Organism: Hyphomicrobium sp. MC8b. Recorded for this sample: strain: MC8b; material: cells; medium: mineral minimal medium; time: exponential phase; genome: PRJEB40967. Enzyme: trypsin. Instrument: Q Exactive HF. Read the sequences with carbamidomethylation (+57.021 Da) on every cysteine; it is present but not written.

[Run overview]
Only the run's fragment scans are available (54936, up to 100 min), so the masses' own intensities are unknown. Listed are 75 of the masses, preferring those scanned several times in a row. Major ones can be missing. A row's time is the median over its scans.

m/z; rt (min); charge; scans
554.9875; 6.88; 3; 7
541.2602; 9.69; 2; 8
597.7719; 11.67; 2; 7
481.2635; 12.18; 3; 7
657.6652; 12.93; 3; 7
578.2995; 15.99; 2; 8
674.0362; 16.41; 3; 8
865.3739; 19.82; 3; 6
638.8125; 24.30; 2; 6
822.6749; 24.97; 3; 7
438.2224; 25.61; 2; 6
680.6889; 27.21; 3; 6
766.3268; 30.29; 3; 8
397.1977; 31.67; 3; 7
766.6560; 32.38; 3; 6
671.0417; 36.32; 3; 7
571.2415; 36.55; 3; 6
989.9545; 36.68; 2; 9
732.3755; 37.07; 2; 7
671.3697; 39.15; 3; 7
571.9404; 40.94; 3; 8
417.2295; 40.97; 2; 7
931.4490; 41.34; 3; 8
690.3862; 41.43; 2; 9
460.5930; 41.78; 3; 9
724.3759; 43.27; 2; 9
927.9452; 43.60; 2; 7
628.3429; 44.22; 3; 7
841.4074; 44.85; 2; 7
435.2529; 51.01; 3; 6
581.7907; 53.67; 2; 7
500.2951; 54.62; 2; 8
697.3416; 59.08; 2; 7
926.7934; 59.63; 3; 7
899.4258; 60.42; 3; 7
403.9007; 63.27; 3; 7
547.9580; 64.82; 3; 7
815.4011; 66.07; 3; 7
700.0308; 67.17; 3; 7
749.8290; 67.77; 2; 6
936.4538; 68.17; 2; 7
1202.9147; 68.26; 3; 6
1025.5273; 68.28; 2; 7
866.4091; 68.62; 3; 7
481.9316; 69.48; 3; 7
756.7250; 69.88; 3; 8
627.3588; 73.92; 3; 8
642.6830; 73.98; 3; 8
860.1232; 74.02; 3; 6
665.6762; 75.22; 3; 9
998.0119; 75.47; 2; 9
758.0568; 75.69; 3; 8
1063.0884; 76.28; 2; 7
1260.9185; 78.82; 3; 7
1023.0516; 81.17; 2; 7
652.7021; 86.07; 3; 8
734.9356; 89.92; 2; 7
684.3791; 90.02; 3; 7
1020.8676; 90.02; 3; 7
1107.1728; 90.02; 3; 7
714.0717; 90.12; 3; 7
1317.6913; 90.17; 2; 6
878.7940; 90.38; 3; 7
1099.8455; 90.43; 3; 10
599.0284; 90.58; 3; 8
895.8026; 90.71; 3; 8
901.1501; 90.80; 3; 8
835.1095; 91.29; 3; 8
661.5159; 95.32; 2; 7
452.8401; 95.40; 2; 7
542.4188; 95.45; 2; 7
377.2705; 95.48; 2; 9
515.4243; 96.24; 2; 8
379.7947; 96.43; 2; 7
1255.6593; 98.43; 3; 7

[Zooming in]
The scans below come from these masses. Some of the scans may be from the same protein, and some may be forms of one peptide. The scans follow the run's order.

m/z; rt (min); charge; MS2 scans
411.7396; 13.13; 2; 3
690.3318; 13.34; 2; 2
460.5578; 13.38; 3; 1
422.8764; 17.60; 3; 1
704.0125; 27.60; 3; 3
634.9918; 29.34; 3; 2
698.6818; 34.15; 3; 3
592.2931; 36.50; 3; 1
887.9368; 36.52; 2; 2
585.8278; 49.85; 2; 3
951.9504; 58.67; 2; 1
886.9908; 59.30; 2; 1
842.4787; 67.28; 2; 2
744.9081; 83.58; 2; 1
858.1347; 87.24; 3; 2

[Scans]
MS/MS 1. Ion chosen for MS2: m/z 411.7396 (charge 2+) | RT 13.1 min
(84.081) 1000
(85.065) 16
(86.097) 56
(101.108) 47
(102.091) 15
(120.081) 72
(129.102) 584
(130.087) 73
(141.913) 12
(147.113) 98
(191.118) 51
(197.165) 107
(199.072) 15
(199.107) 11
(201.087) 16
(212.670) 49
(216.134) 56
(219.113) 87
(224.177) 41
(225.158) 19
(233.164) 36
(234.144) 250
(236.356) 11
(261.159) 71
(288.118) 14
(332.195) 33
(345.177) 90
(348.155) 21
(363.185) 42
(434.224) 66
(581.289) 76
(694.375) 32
Peptide: KLFAESK
Match probability: 99%
Alternatives: none
From: Nucleoside diphosphate kinase (ndk, A0A1I7NQA4, Hyphomicrobium facile)
Explained peaks: 147.113 is y1+ | 234.144 is y2+ | 363.185 is y3+ | 434.224 is y4+ | 581.289 is y5+ | 694.375 is y6+ | 129.102 is y1-H2O+ | 130.087 is y1-NH3+ | 216.134 is y2-H2O+ | 345.177 is y3-H2O+ | 224.177 is b2-H2O+ | 225.158 is b2-NH3+ | 101.108 is a1+ | 288.118 is int(AES) | 332.195 is int(LFA) | 348.155 is int(FAE) | 84.081 is immonium K-NH3 | 86.097 is immonium L/I | 120.081 is immonium F

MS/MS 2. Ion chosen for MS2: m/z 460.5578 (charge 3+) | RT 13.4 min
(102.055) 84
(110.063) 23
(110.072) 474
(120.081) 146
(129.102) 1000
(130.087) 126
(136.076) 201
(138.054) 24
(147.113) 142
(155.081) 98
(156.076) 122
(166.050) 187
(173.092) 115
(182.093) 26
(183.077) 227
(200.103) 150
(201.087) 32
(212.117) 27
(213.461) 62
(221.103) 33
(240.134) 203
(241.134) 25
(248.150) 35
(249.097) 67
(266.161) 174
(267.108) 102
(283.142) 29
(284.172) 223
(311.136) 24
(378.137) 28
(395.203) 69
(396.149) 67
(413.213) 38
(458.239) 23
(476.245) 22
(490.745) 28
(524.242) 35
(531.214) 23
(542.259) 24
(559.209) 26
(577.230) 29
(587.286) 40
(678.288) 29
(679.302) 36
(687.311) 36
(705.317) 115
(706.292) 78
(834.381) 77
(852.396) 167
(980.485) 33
Peptide: AQAEKFYEEHK
Match probability: 99%
Alternatives: none
From: Nucleoside diphosphate kinase (ndk, A0A1I7NQA4, Hyphomicrobium facile)
Explained peaks: 147.113 is y1+ | 284.172 is y2+ | 413.213 is y3+ | 542.259 is y4+ | 705.317 is y5+ | 852.396 is y6+ | 980.485 is y7+ | 490.745 is y7++ | 200.103 is b2+ | 129.102 is y1-H2O+ | 130.087 is y1-NH3+ | 266.161 is y2-H2O+ | 395.203 is y3-H2O+ | 524.242 is y4-H2O+ | 687.311 is y5-H2O+ | 834.381 is y6-H2O+ | 182.093 is b2-H2O+ | 183.077 is b2-NH3+ | 173.092 is int(AE-CO) | 201.087 is int(AE) | 249.097 is int(EH-H2O) | 267.108 is int(EH) | 396.149 is int(EEH) | 102.055 is immonium E | 110.072 is immonium H | 120.081 is immonium F | 136.076 is immonium Y

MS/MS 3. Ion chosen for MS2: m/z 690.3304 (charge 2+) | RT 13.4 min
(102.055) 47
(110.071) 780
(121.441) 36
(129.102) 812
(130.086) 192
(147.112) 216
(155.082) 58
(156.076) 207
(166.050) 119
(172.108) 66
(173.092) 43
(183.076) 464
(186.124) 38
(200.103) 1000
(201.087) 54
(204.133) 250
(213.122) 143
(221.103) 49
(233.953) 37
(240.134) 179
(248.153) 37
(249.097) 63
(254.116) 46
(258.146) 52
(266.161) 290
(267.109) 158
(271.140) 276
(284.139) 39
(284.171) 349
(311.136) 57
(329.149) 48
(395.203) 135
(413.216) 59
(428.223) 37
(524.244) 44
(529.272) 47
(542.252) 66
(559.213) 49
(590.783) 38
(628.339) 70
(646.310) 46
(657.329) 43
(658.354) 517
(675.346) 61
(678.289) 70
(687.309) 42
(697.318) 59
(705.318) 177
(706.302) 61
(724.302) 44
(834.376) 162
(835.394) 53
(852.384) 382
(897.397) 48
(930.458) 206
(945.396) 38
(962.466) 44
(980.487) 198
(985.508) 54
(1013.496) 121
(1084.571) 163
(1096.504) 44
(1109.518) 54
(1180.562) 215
Same neutral mass as scan 2, in a different charge state and at about the same time. Recurring here: that scan's b2+, y1+, y2+, y3+, y4+, y5+, y6+ and y7+.
Peptide: AQAEKFYEEHK
Match probability: 99%
Alternatives: none
From: Nucleoside diphosphate kinase (ndk, A0A1I7NQA4, Hyphomicrobium facile)
Explained peaks: 147.112 is y1+ | 284.171 is y2+ | 413.216 is y3+ | 542.252 is y4+ | 705.318 is y5+ | 852.384 is y6+ | 980.487 is y7+ | 1109.518 is y8+ | 1180.562 is y9+ | 590.783 is y9++ | 200.103 is b2+ | 271.140 is b3+ | 675.346 is b6+ | 1096.504 is b9+ | 129.102 is y1-H2O+ | 130.086 is y1-NH3+ | 266.161 is y2-H2O+ | 395.203 is y3-H2O+ | 524.244 is y4-H2O+ | 687.309 is y5-H2O+ | 834.376 is y6-H2O+ | 962.466 is y7-H2O+ | 183.076 is b2-NH3+ | 254.116 is b3-NH3+ | 657.329 is b6-H2O+ | 172.108 is a2+ | 173.092 is int(AE-CO) | 201.087 is int(AE) | 240.134 is int(EK-H2O) | 249.097 is int(EH-H2O) | 258.146 is int(EK) | 267.109 is int(EH) | 559.213 is int(YEEH) | 102.055 is immonium E | 110.071 is immonium H

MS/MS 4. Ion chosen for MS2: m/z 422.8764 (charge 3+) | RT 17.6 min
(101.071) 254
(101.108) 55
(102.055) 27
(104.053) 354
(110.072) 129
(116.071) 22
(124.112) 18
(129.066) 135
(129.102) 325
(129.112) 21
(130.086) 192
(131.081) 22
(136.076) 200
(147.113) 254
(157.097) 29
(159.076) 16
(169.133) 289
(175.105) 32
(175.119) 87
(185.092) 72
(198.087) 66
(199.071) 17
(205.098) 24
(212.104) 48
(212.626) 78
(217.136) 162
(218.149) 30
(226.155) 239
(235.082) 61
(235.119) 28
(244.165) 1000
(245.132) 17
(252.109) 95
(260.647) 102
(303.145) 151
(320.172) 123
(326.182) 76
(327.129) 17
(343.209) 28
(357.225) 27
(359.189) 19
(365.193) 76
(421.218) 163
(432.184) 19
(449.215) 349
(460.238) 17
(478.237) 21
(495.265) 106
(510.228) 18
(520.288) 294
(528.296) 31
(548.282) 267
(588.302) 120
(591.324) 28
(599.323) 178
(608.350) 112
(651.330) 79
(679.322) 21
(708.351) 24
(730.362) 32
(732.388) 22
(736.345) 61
Peptide: YREVMGATDPK
Match probability: 99%
Alternatives: none
From: Nucleoside diphosphate kinase (ndk, A0A1I7NQA4, Hyphomicrobium facile)
Explained peaks: 147.113 is y1+ | 244.165 is y2+ | 359.189 is y3+ | 460.238 is y4+ | 588.302 is y6+ | 320.172 is b2+ | 449.215 is b3+ | 548.282 is b4+ | 679.322 is b5+ | 736.345 is b6+ | 129.102 is y1-H2O+ | 130.086 is y1-NH3+ | 226.155 is y2-H2O+ | 303.145 is b2-NH3+ | 432.184 is b3-NH3+ | 421.218 is a3+ | 520.288 is a4+ | 651.330 is a5+ | 708.351 is a6+ | 101.071 is int(GA-CO) | 129.066 is int(GA) | 101.108 is immonium K | 102.055 is immonium E | 104.053 is immonium M | 129.112 is immonium R | 136.076 is immonium Y

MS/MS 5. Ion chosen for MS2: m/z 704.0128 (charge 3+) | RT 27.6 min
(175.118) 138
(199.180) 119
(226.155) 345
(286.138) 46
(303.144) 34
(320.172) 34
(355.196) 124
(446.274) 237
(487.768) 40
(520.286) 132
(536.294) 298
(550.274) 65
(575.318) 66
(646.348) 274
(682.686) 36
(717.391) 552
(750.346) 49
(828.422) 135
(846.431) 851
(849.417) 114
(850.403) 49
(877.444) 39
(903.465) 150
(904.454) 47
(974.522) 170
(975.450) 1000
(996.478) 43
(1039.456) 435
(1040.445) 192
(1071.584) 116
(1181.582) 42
Peptide: YREVM[Oxidation]GATDPKEAAEGTIR
Match probability: 99%
Alternatives: none
From: Nucleoside diphosphate kinase (ndk, A0A1I7NQA4, Hyphomicrobium facile)
Explained peaks: 175.118 is y1+ | 446.274 is y4+ | 575.318 is y5+ | 646.348 is y6+ | 717.391 is y7+ | 846.431 is y8+ | 974.522 is y9+ | 487.768 is y9++ | 1071.584 is y10+ | 536.294 is y10++ | 320.172 is b2+ | 1039.456 is b9+ | 828.422 is y8-H2O+ | 303.144 is b2-NH3+ | 975.450 is b9-CH4SO+ | 682.686 is precursor-CH4SO+++ | 226.155 is int(PK) | 355.196 is int(PKE)

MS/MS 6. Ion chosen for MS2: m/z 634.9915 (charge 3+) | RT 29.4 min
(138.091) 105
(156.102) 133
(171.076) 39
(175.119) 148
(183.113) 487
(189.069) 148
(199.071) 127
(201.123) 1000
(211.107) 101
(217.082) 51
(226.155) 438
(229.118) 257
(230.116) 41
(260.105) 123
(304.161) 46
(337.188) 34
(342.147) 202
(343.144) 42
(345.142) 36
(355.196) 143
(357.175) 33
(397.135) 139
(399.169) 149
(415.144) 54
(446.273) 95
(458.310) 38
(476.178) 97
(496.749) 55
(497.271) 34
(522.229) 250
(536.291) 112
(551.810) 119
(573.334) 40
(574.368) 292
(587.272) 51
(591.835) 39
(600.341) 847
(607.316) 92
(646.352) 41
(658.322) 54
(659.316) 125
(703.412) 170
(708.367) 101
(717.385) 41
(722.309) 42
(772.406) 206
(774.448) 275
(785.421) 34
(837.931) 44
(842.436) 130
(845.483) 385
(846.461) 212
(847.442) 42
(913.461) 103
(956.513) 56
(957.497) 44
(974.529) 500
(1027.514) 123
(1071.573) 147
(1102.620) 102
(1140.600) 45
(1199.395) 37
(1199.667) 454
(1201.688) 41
Peptide: EVMGATDPKEAAEGTIRK
Match probability: 99%
Alternatives: none
From: Nucleoside diphosphate kinase (ndk, A0A1I7NQA4, Hyphomicrobium facile)
Explained peaks: 574.368 is y5+ | 703.412 is y6+ | 774.448 is y7+ | 845.483 is y8+ | 974.529 is y9+ | 1102.620 is y10+ | 551.810 is y10++ | 1199.667 is y11+ | 600.341 is y11++ | 708.367 is y13++ | 772.406 is y15++ | 837.931 is y16++ | 229.118 is b2+ | 956.513 is y9-H2O+ | 957.497 is y9-NH3+ | 591.835 is y11-NH3++ | 211.107 is b2-H2O+ | 342.147 is b3-H2O+ | 399.169 is b4-H2O+ | 201.123 is a2+ | 189.069 is int(MG) | 199.071 is int(TD-H2O) | 217.082 is int(TD) | 226.155 is int(PK) | 260.105 is int(MGA) | 337.188 is int(PKE-H2O) | 345.142 is int(GATD) | 355.196 is int(PKE) | 497.271 is int(PKEAA)

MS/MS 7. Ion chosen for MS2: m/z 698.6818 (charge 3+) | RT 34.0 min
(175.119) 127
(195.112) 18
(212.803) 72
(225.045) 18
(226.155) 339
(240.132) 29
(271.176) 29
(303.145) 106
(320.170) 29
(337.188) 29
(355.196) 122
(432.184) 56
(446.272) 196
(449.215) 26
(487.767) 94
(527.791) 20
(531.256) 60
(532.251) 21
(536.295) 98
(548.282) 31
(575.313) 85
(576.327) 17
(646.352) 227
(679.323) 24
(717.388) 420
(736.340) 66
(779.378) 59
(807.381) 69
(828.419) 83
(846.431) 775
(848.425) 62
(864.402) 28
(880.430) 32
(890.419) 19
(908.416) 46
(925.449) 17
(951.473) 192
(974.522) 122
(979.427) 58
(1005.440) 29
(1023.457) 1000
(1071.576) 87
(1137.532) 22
Against scan 5, the neutral mass is about 15.99 Da lighter. The peaks in common include scan 5's y5+, y6+, y7+, y8+, y9+, y9++, y10+ and y10++. Shifted by that mass: scan 5's b9+ to 1023.457.
Peptide: YREVMGATDPKEAAEGTIR
Match probability: 99%
Alternatives: none
From: Nucleoside diphosphate kinase (ndk, A0A1I7NQA4, Hyphomicrobium facile)
Explained peaks: 175.119 is y1+ | 446.272 is y4+ | 575.313 is y5+ | 646.352 is y6+ | 717.388 is y7+ | 846.431 is y8+ | 974.522 is y9+ | 487.767 is y9++ | 1071.576 is y10+ | 536.295 is y10++ | 320.170 is b2+ | 449.215 is b3+ | 548.282 is b4+ | 679.323 is b5+ | 736.340 is b6+ | 807.381 is b7+ | 1023.457 is b9+ | 271.176 is y2-NH3+ | 828.419 is y8-H2O+ | 303.145 is b2-NH3+ | 432.184 is b3-NH3+ | 531.256 is b4-NH3+ | 890.419 is b8-H2O+ | 1005.440 is b9-H2O+ | 226.155 is int(PK) | 337.188 is int(PKE-H2O) | 355.196 is int(PKE)

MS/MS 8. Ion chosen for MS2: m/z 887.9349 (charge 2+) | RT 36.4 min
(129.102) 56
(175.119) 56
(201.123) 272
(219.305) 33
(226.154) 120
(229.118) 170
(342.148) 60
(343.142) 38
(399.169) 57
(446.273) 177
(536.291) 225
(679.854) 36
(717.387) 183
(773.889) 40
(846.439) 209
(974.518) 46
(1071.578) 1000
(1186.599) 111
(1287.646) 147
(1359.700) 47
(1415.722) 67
Against scan 6, this peptide measures about 128.10 Da lighter. The peaks in common include scan 6's b2+. Shifted by that mass: that scan's y5+ to 446.273 (y4+ here), y8+ to 717.387 (y7+ here), y9+ to 846.439 (y8+ here), y10+ to 974.518 (y9+ here), y11+ to 1071.578 (y10+ here).
Peptide: EVMGATDPKEAAEGTIR
Match probability: 99%
Alternatives: none
From: Nucleoside diphosphate kinase (ndk, A0A1I7NQA4, Hyphomicrobium facile)
Explained peaks: 175.119 is y1+ | 446.273 is y4+ | 717.387 is y7+ | 846.439 is y8+ | 974.518 is y9+ | 1071.578 is y10+ | 536.291 is y10++ | 1186.599 is y11+ | 1287.646 is y12+ | 679.854 is y13++ | 1415.722 is y14+ | 773.889 is y15++ | 229.118 is b2+ | 342.148 is b3-H2O+ | 399.169 is b4-H2O+ | 201.123 is a2+ | 226.154 is int(PK)

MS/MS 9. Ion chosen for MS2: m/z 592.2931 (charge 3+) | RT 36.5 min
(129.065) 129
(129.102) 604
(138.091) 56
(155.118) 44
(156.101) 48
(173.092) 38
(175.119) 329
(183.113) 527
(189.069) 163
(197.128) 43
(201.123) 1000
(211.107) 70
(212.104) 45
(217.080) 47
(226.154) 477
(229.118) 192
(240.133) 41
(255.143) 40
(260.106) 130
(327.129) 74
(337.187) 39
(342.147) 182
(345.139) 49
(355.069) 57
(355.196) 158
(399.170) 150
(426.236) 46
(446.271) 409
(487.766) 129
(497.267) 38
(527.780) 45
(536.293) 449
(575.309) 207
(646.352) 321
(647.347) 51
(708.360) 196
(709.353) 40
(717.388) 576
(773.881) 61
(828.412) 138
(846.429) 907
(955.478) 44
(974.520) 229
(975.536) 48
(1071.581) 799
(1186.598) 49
The same neutral mass as scan 8, at another charge and at about the same time. The peaks in common include that scan's y4+, y7+, y8+, y9+, y10+, y10++, y11+ and y15++.
Peptide: EVMGATDPKEAAEGTIR
Match probability: 99%
Alternatives: none
From: Nucleoside diphosphate kinase (ndk, A0A1I7NQA4, Hyphomicrobium facile)
Explained peaks: 175.119 is y1+ | 446.271 is y4+ | 575.309 is y5+ | 646.352 is y6+ | 717.388 is y7+ | 846.429 is y8+ | 974.520 is y9+ | 487.766 is y9++ | 1071.581 is y10+ | 536.293 is y10++ | 1186.598 is y11+ | 708.360 is y14++ | 773.881 is y15++ | 229.118 is b2+ | 828.412 is y8-H2O+ | 527.780 is y10-NH3++ | 211.107 is b2-H2O+ | 342.147 is b3-H2O+ | 399.170 is b4-H2O+ | 201.123 is a2+ | 129.065 is int(GA) | 173.092 is int(AT) | 189.069 is int(MG) | 217.080 is int(TD) | 226.154 is int(PK) | 260.106 is int(MGA) | 337.187 is int(PKE-H2O) | 345.139 is int(GATD) | 355.196 is int(PKE) | 426.236 is int(PKEA)

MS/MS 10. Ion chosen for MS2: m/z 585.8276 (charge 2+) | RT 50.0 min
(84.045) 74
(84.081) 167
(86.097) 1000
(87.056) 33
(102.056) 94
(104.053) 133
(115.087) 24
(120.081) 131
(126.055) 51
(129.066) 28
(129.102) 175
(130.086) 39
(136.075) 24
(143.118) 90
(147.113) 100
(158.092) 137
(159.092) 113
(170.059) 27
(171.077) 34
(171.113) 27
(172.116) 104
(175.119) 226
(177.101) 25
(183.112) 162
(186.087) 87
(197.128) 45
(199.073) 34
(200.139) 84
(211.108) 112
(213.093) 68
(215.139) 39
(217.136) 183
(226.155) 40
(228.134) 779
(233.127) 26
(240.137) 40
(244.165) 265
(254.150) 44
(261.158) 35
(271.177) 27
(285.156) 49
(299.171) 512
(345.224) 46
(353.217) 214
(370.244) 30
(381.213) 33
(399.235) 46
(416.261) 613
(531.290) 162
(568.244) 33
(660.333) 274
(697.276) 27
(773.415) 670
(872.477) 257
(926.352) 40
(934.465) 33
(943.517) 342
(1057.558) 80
Peptide: INAVIEDAGLR
Match probability: 99%
Alternatives: none
From: Nucleoside diphosphate kinase (ndk, A0A1I7NQA4, Hyphomicrobium facile)
Explained peaks: 175.119 is y1+ | 345.224 is y3+ | 416.261 is y4+ | 531.290 is y5+ | 660.333 is y6+ | 773.415 is y7+ | 872.477 is y8+ | 943.517 is y9+ | 1057.558 is y10+ | 228.134 is b2+ | 299.171 is b3+ | 158.092 is y1-NH3+ | 399.235 is y4-NH3+ | 211.108 is b2-NH3+ | 381.213 is b4-NH3+ | 200.139 is a2+ | 271.177 is a3+ | 129.066 is int(AG) | 143.118 is int(AV-CO) | 171.113 is int(AV) | 186.087 is int(NA) | 285.156 is int(NAV) | 84.045 is immonium E-H2O | 86.097 is immonium L/I | 87.056 is immonium N | 102.056 is immonium E

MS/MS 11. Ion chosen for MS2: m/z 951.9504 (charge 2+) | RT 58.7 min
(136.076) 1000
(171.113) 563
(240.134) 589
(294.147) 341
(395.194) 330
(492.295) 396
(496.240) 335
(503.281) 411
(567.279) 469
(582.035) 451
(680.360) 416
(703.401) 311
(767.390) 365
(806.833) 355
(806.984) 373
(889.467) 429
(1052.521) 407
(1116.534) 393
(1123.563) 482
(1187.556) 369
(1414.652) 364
Peptide: VASASDNAAYWSIATTM[Oxidation]K
Match probability: 99%
Alternatives: none
From: a variant or close relative of Flagellin (HYPDE_38648, N0B704, Hyphomicrobium denitrificans)
Explained peaks: 294.147 is y2+ | 395.194 is y3+ | 496.240 is y4+ | 567.279 is y5+ | 680.360 is y6+ | 767.390 is y7+ | 1116.534 is y9+ | 1187.556 is y10+ | 171.113 is b2+ | 503.281 is y5-CH4SO+ | 889.467 is y8-CH4SO+ | 240.134 is b3-H2O+ | 136.076 is immonium Y

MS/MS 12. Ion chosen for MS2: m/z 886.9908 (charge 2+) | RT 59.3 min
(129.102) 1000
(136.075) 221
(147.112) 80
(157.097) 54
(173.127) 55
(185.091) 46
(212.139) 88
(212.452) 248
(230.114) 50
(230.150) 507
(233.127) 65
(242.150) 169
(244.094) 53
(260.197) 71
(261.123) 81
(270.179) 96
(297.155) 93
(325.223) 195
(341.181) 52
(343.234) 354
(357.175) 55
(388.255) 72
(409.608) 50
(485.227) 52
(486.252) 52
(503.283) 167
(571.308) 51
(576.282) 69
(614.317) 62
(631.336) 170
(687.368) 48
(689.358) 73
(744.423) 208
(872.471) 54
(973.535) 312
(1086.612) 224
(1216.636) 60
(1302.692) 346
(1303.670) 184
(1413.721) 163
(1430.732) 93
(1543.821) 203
Peptide: none found

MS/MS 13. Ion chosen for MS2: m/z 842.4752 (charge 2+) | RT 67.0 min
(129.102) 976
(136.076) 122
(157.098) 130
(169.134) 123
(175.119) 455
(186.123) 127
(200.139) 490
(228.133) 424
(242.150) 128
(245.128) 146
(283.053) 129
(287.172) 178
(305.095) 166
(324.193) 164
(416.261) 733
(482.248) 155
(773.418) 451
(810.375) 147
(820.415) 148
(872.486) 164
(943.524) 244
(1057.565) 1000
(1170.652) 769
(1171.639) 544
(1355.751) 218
Compared with scan 10, the neutral mass is about 513.30 Da heavier. The peaks in common include scan 10's y1+, y4+, y7+, y8+, y9+ and y10+.
Peptide: NLTGKINAVIEDAGLR
Match probability: 99%
Alternatives: none
From: Nucleoside diphosphate kinase (ndk, A0A1I7NQA4, Hyphomicrobium facile)
Explained peaks: 175.119 is y1+ | 416.261 is y4+ | 773.418 is y7+ | 872.486 is y8+ | 943.524 is y9+ | 1057.565 is y10+ | 1170.652 is y11+ | 1355.751 is y13+ | 228.133 is b2+ | 200.139 is a2+ | 186.123 is int(GK) | 242.150 is int(AGL) | 287.172 is int(TGK)

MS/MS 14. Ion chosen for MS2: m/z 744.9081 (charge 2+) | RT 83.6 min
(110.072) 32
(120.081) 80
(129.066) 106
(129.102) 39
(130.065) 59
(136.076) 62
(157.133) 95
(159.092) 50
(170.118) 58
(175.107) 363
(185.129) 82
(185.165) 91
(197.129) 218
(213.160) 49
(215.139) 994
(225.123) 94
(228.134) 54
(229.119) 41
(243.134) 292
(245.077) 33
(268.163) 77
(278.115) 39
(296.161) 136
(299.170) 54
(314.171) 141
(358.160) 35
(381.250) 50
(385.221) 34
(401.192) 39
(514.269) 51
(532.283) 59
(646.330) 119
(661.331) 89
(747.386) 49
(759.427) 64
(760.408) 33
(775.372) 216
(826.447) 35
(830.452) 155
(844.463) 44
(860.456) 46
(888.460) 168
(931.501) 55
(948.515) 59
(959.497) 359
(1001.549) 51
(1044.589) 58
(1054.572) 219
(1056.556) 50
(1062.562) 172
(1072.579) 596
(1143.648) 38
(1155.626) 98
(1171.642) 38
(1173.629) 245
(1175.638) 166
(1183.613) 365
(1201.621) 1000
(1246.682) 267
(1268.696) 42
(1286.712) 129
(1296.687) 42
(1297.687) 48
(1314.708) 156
Peptide: EIALNFRLDEIVG
Match probability: 99%
Alternatives: none
From: Nucleoside diphosphate kinase (ndk, A0A1I7NQA4, Hyphomicrobium facile)
Explained peaks: 175.107 is y2+ | 948.515 is y8+ | 1062.562 is y9+ | 1175.638 is y10+ | 1246.682 is y11+ | 243.134 is b2+ | 314.171 is b3+ | 844.463 is b7+ | 1072.579 is b9+ | 1201.621 is b10+ | 1314.708 is b11+ | 225.123 is b2-H2O+ | 296.161 is b3-H2O+ | 826.447 is b7-H2O+ | 1054.572 is b9-H2O+ | 1183.613 is b10-H2O+ | 1296.687 is b11-H2O+ | 1297.687 is b11-NH3+ | 215.139 is a2+ | 1044.589 is a9+ | 1173.629 is a10+ | 1286.712 is a11+ | 157.133 is int(IA-CO) | 185.129 is int(IA) | 185.165 is int(IV-CO) | 213.160 is int(IV) | 228.134 is int(LN) | 229.119 is int(LD) | 245.077 is int(DE) | 299.170 is int(ALN) | 358.160 is int(LDE) | 385.221 is int(RLD) | 120.081 is immonium F

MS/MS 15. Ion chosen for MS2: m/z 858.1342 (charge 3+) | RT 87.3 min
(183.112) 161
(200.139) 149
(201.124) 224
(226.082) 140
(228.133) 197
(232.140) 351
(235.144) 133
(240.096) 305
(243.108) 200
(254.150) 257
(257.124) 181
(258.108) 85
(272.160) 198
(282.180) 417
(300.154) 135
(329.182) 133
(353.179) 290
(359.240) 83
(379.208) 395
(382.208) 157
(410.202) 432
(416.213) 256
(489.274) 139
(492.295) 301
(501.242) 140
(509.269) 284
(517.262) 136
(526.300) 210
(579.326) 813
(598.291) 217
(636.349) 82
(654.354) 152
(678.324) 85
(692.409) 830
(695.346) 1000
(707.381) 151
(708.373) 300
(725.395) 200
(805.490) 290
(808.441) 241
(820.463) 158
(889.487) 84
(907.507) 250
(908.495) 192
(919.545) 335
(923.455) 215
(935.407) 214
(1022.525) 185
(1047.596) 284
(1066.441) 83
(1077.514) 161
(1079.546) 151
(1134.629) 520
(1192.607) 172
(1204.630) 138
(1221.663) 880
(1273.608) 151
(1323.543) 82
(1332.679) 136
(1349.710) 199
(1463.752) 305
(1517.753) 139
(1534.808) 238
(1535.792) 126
Peptide: QQLGVQALSIANQSSQNILSLFRG
Match probability: 99%
Alternatives: none
From: Flagellin (HYPDE_38648, N0B704, Hyphomicrobium denitrificans)
Explained peaks: 232.140 is y2+ | 379.208 is y3+ | 492.295 is y4+ | 579.326 is y5+ | 692.409 is y6+ | 805.490 is y7+ | 919.545 is y8+ | 1047.596 is y9+ | 1134.629 is y10+ | 1221.663 is y11+ | 1349.710 is y12+ | 1463.752 is y13+ | 1534.808 is y14+ | 257.124 is b2+ | 526.300 is b5+ | 654.354 is b6+ | 725.395 is b7+ | 1204.630 is y11-NH3+ | 1332.679 is y12-NH3+ | 1517.753 is y14-NH3+ | 240.096 is b2-NH3+ | 353.179 is b3-NH3+ | 410.202 is b4-NH3+ | 509.269 is b5-NH3+ | 636.349 is b6-H2O+ | 707.381 is b7-H2O+ | 708.373 is b7-NH3+ | 820.463 is b8-H2O+ | 907.507 is b9-H2O+ | 908.495 is b9-NH3+ | 183.112 is int(LS-H2O) | 200.139 is int(VQ-CO) | 201.124 is int(LS) | 228.133 is int(VQ) | 243.108 is int(NQ) | 254.150 is int(ALS-H2O) | 272.160 is int(ALS)

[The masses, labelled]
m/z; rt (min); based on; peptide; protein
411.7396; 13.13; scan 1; KLFAESK; ndk
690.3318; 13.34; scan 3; AQAEKFYEEHK; ndk
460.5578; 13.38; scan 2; AQAEKFYEEHK; ndk
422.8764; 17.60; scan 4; YREVMGATDPK; ndk
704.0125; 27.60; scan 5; YREVM[Oxidation]GATDPKEAAEGTIR; ndk
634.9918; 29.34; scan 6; EVMGATDPKEAAEGTIRK; ndk
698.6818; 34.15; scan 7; YREVMGATDPKEAAEGTIR; ndk
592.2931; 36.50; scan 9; EVMGATDPKEAAEGTIR; ndk
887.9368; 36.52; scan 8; EVMGATDPKEAAEGTIR; ndk
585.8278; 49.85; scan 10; INAVIEDAGLR; ndk
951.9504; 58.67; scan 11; VASASDNAAYWSIATTM[Oxidation]K; a variant or close relative of Flagellin (N0B704)
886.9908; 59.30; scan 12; unassigned; -
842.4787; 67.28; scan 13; NLTGKINAVIEDAGLR; ndk
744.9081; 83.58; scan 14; EIALNFRLDEIVG; ndk
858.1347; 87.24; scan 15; QQLGVQALSIANQSSQNILSLFRG; Flagellin (N0B704)

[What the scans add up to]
- Scans 1, 2, 3, 4, 5, 6, 7, 8, 9, 10, 13 and 14: 9 peptides of Nucleoside diphosphate kinase (ndk, A0A1I7NQA4, Hyphomicrobium facile). These scans cover residues 18-33, 45-55, 86-111 and 128-140 of its 140 residues.
- Scans 11 and 15: 2 peptides of Flagellin (HYPDE_38648, N0B704, Hyphomicrobium denitrificans) or of its close relatives.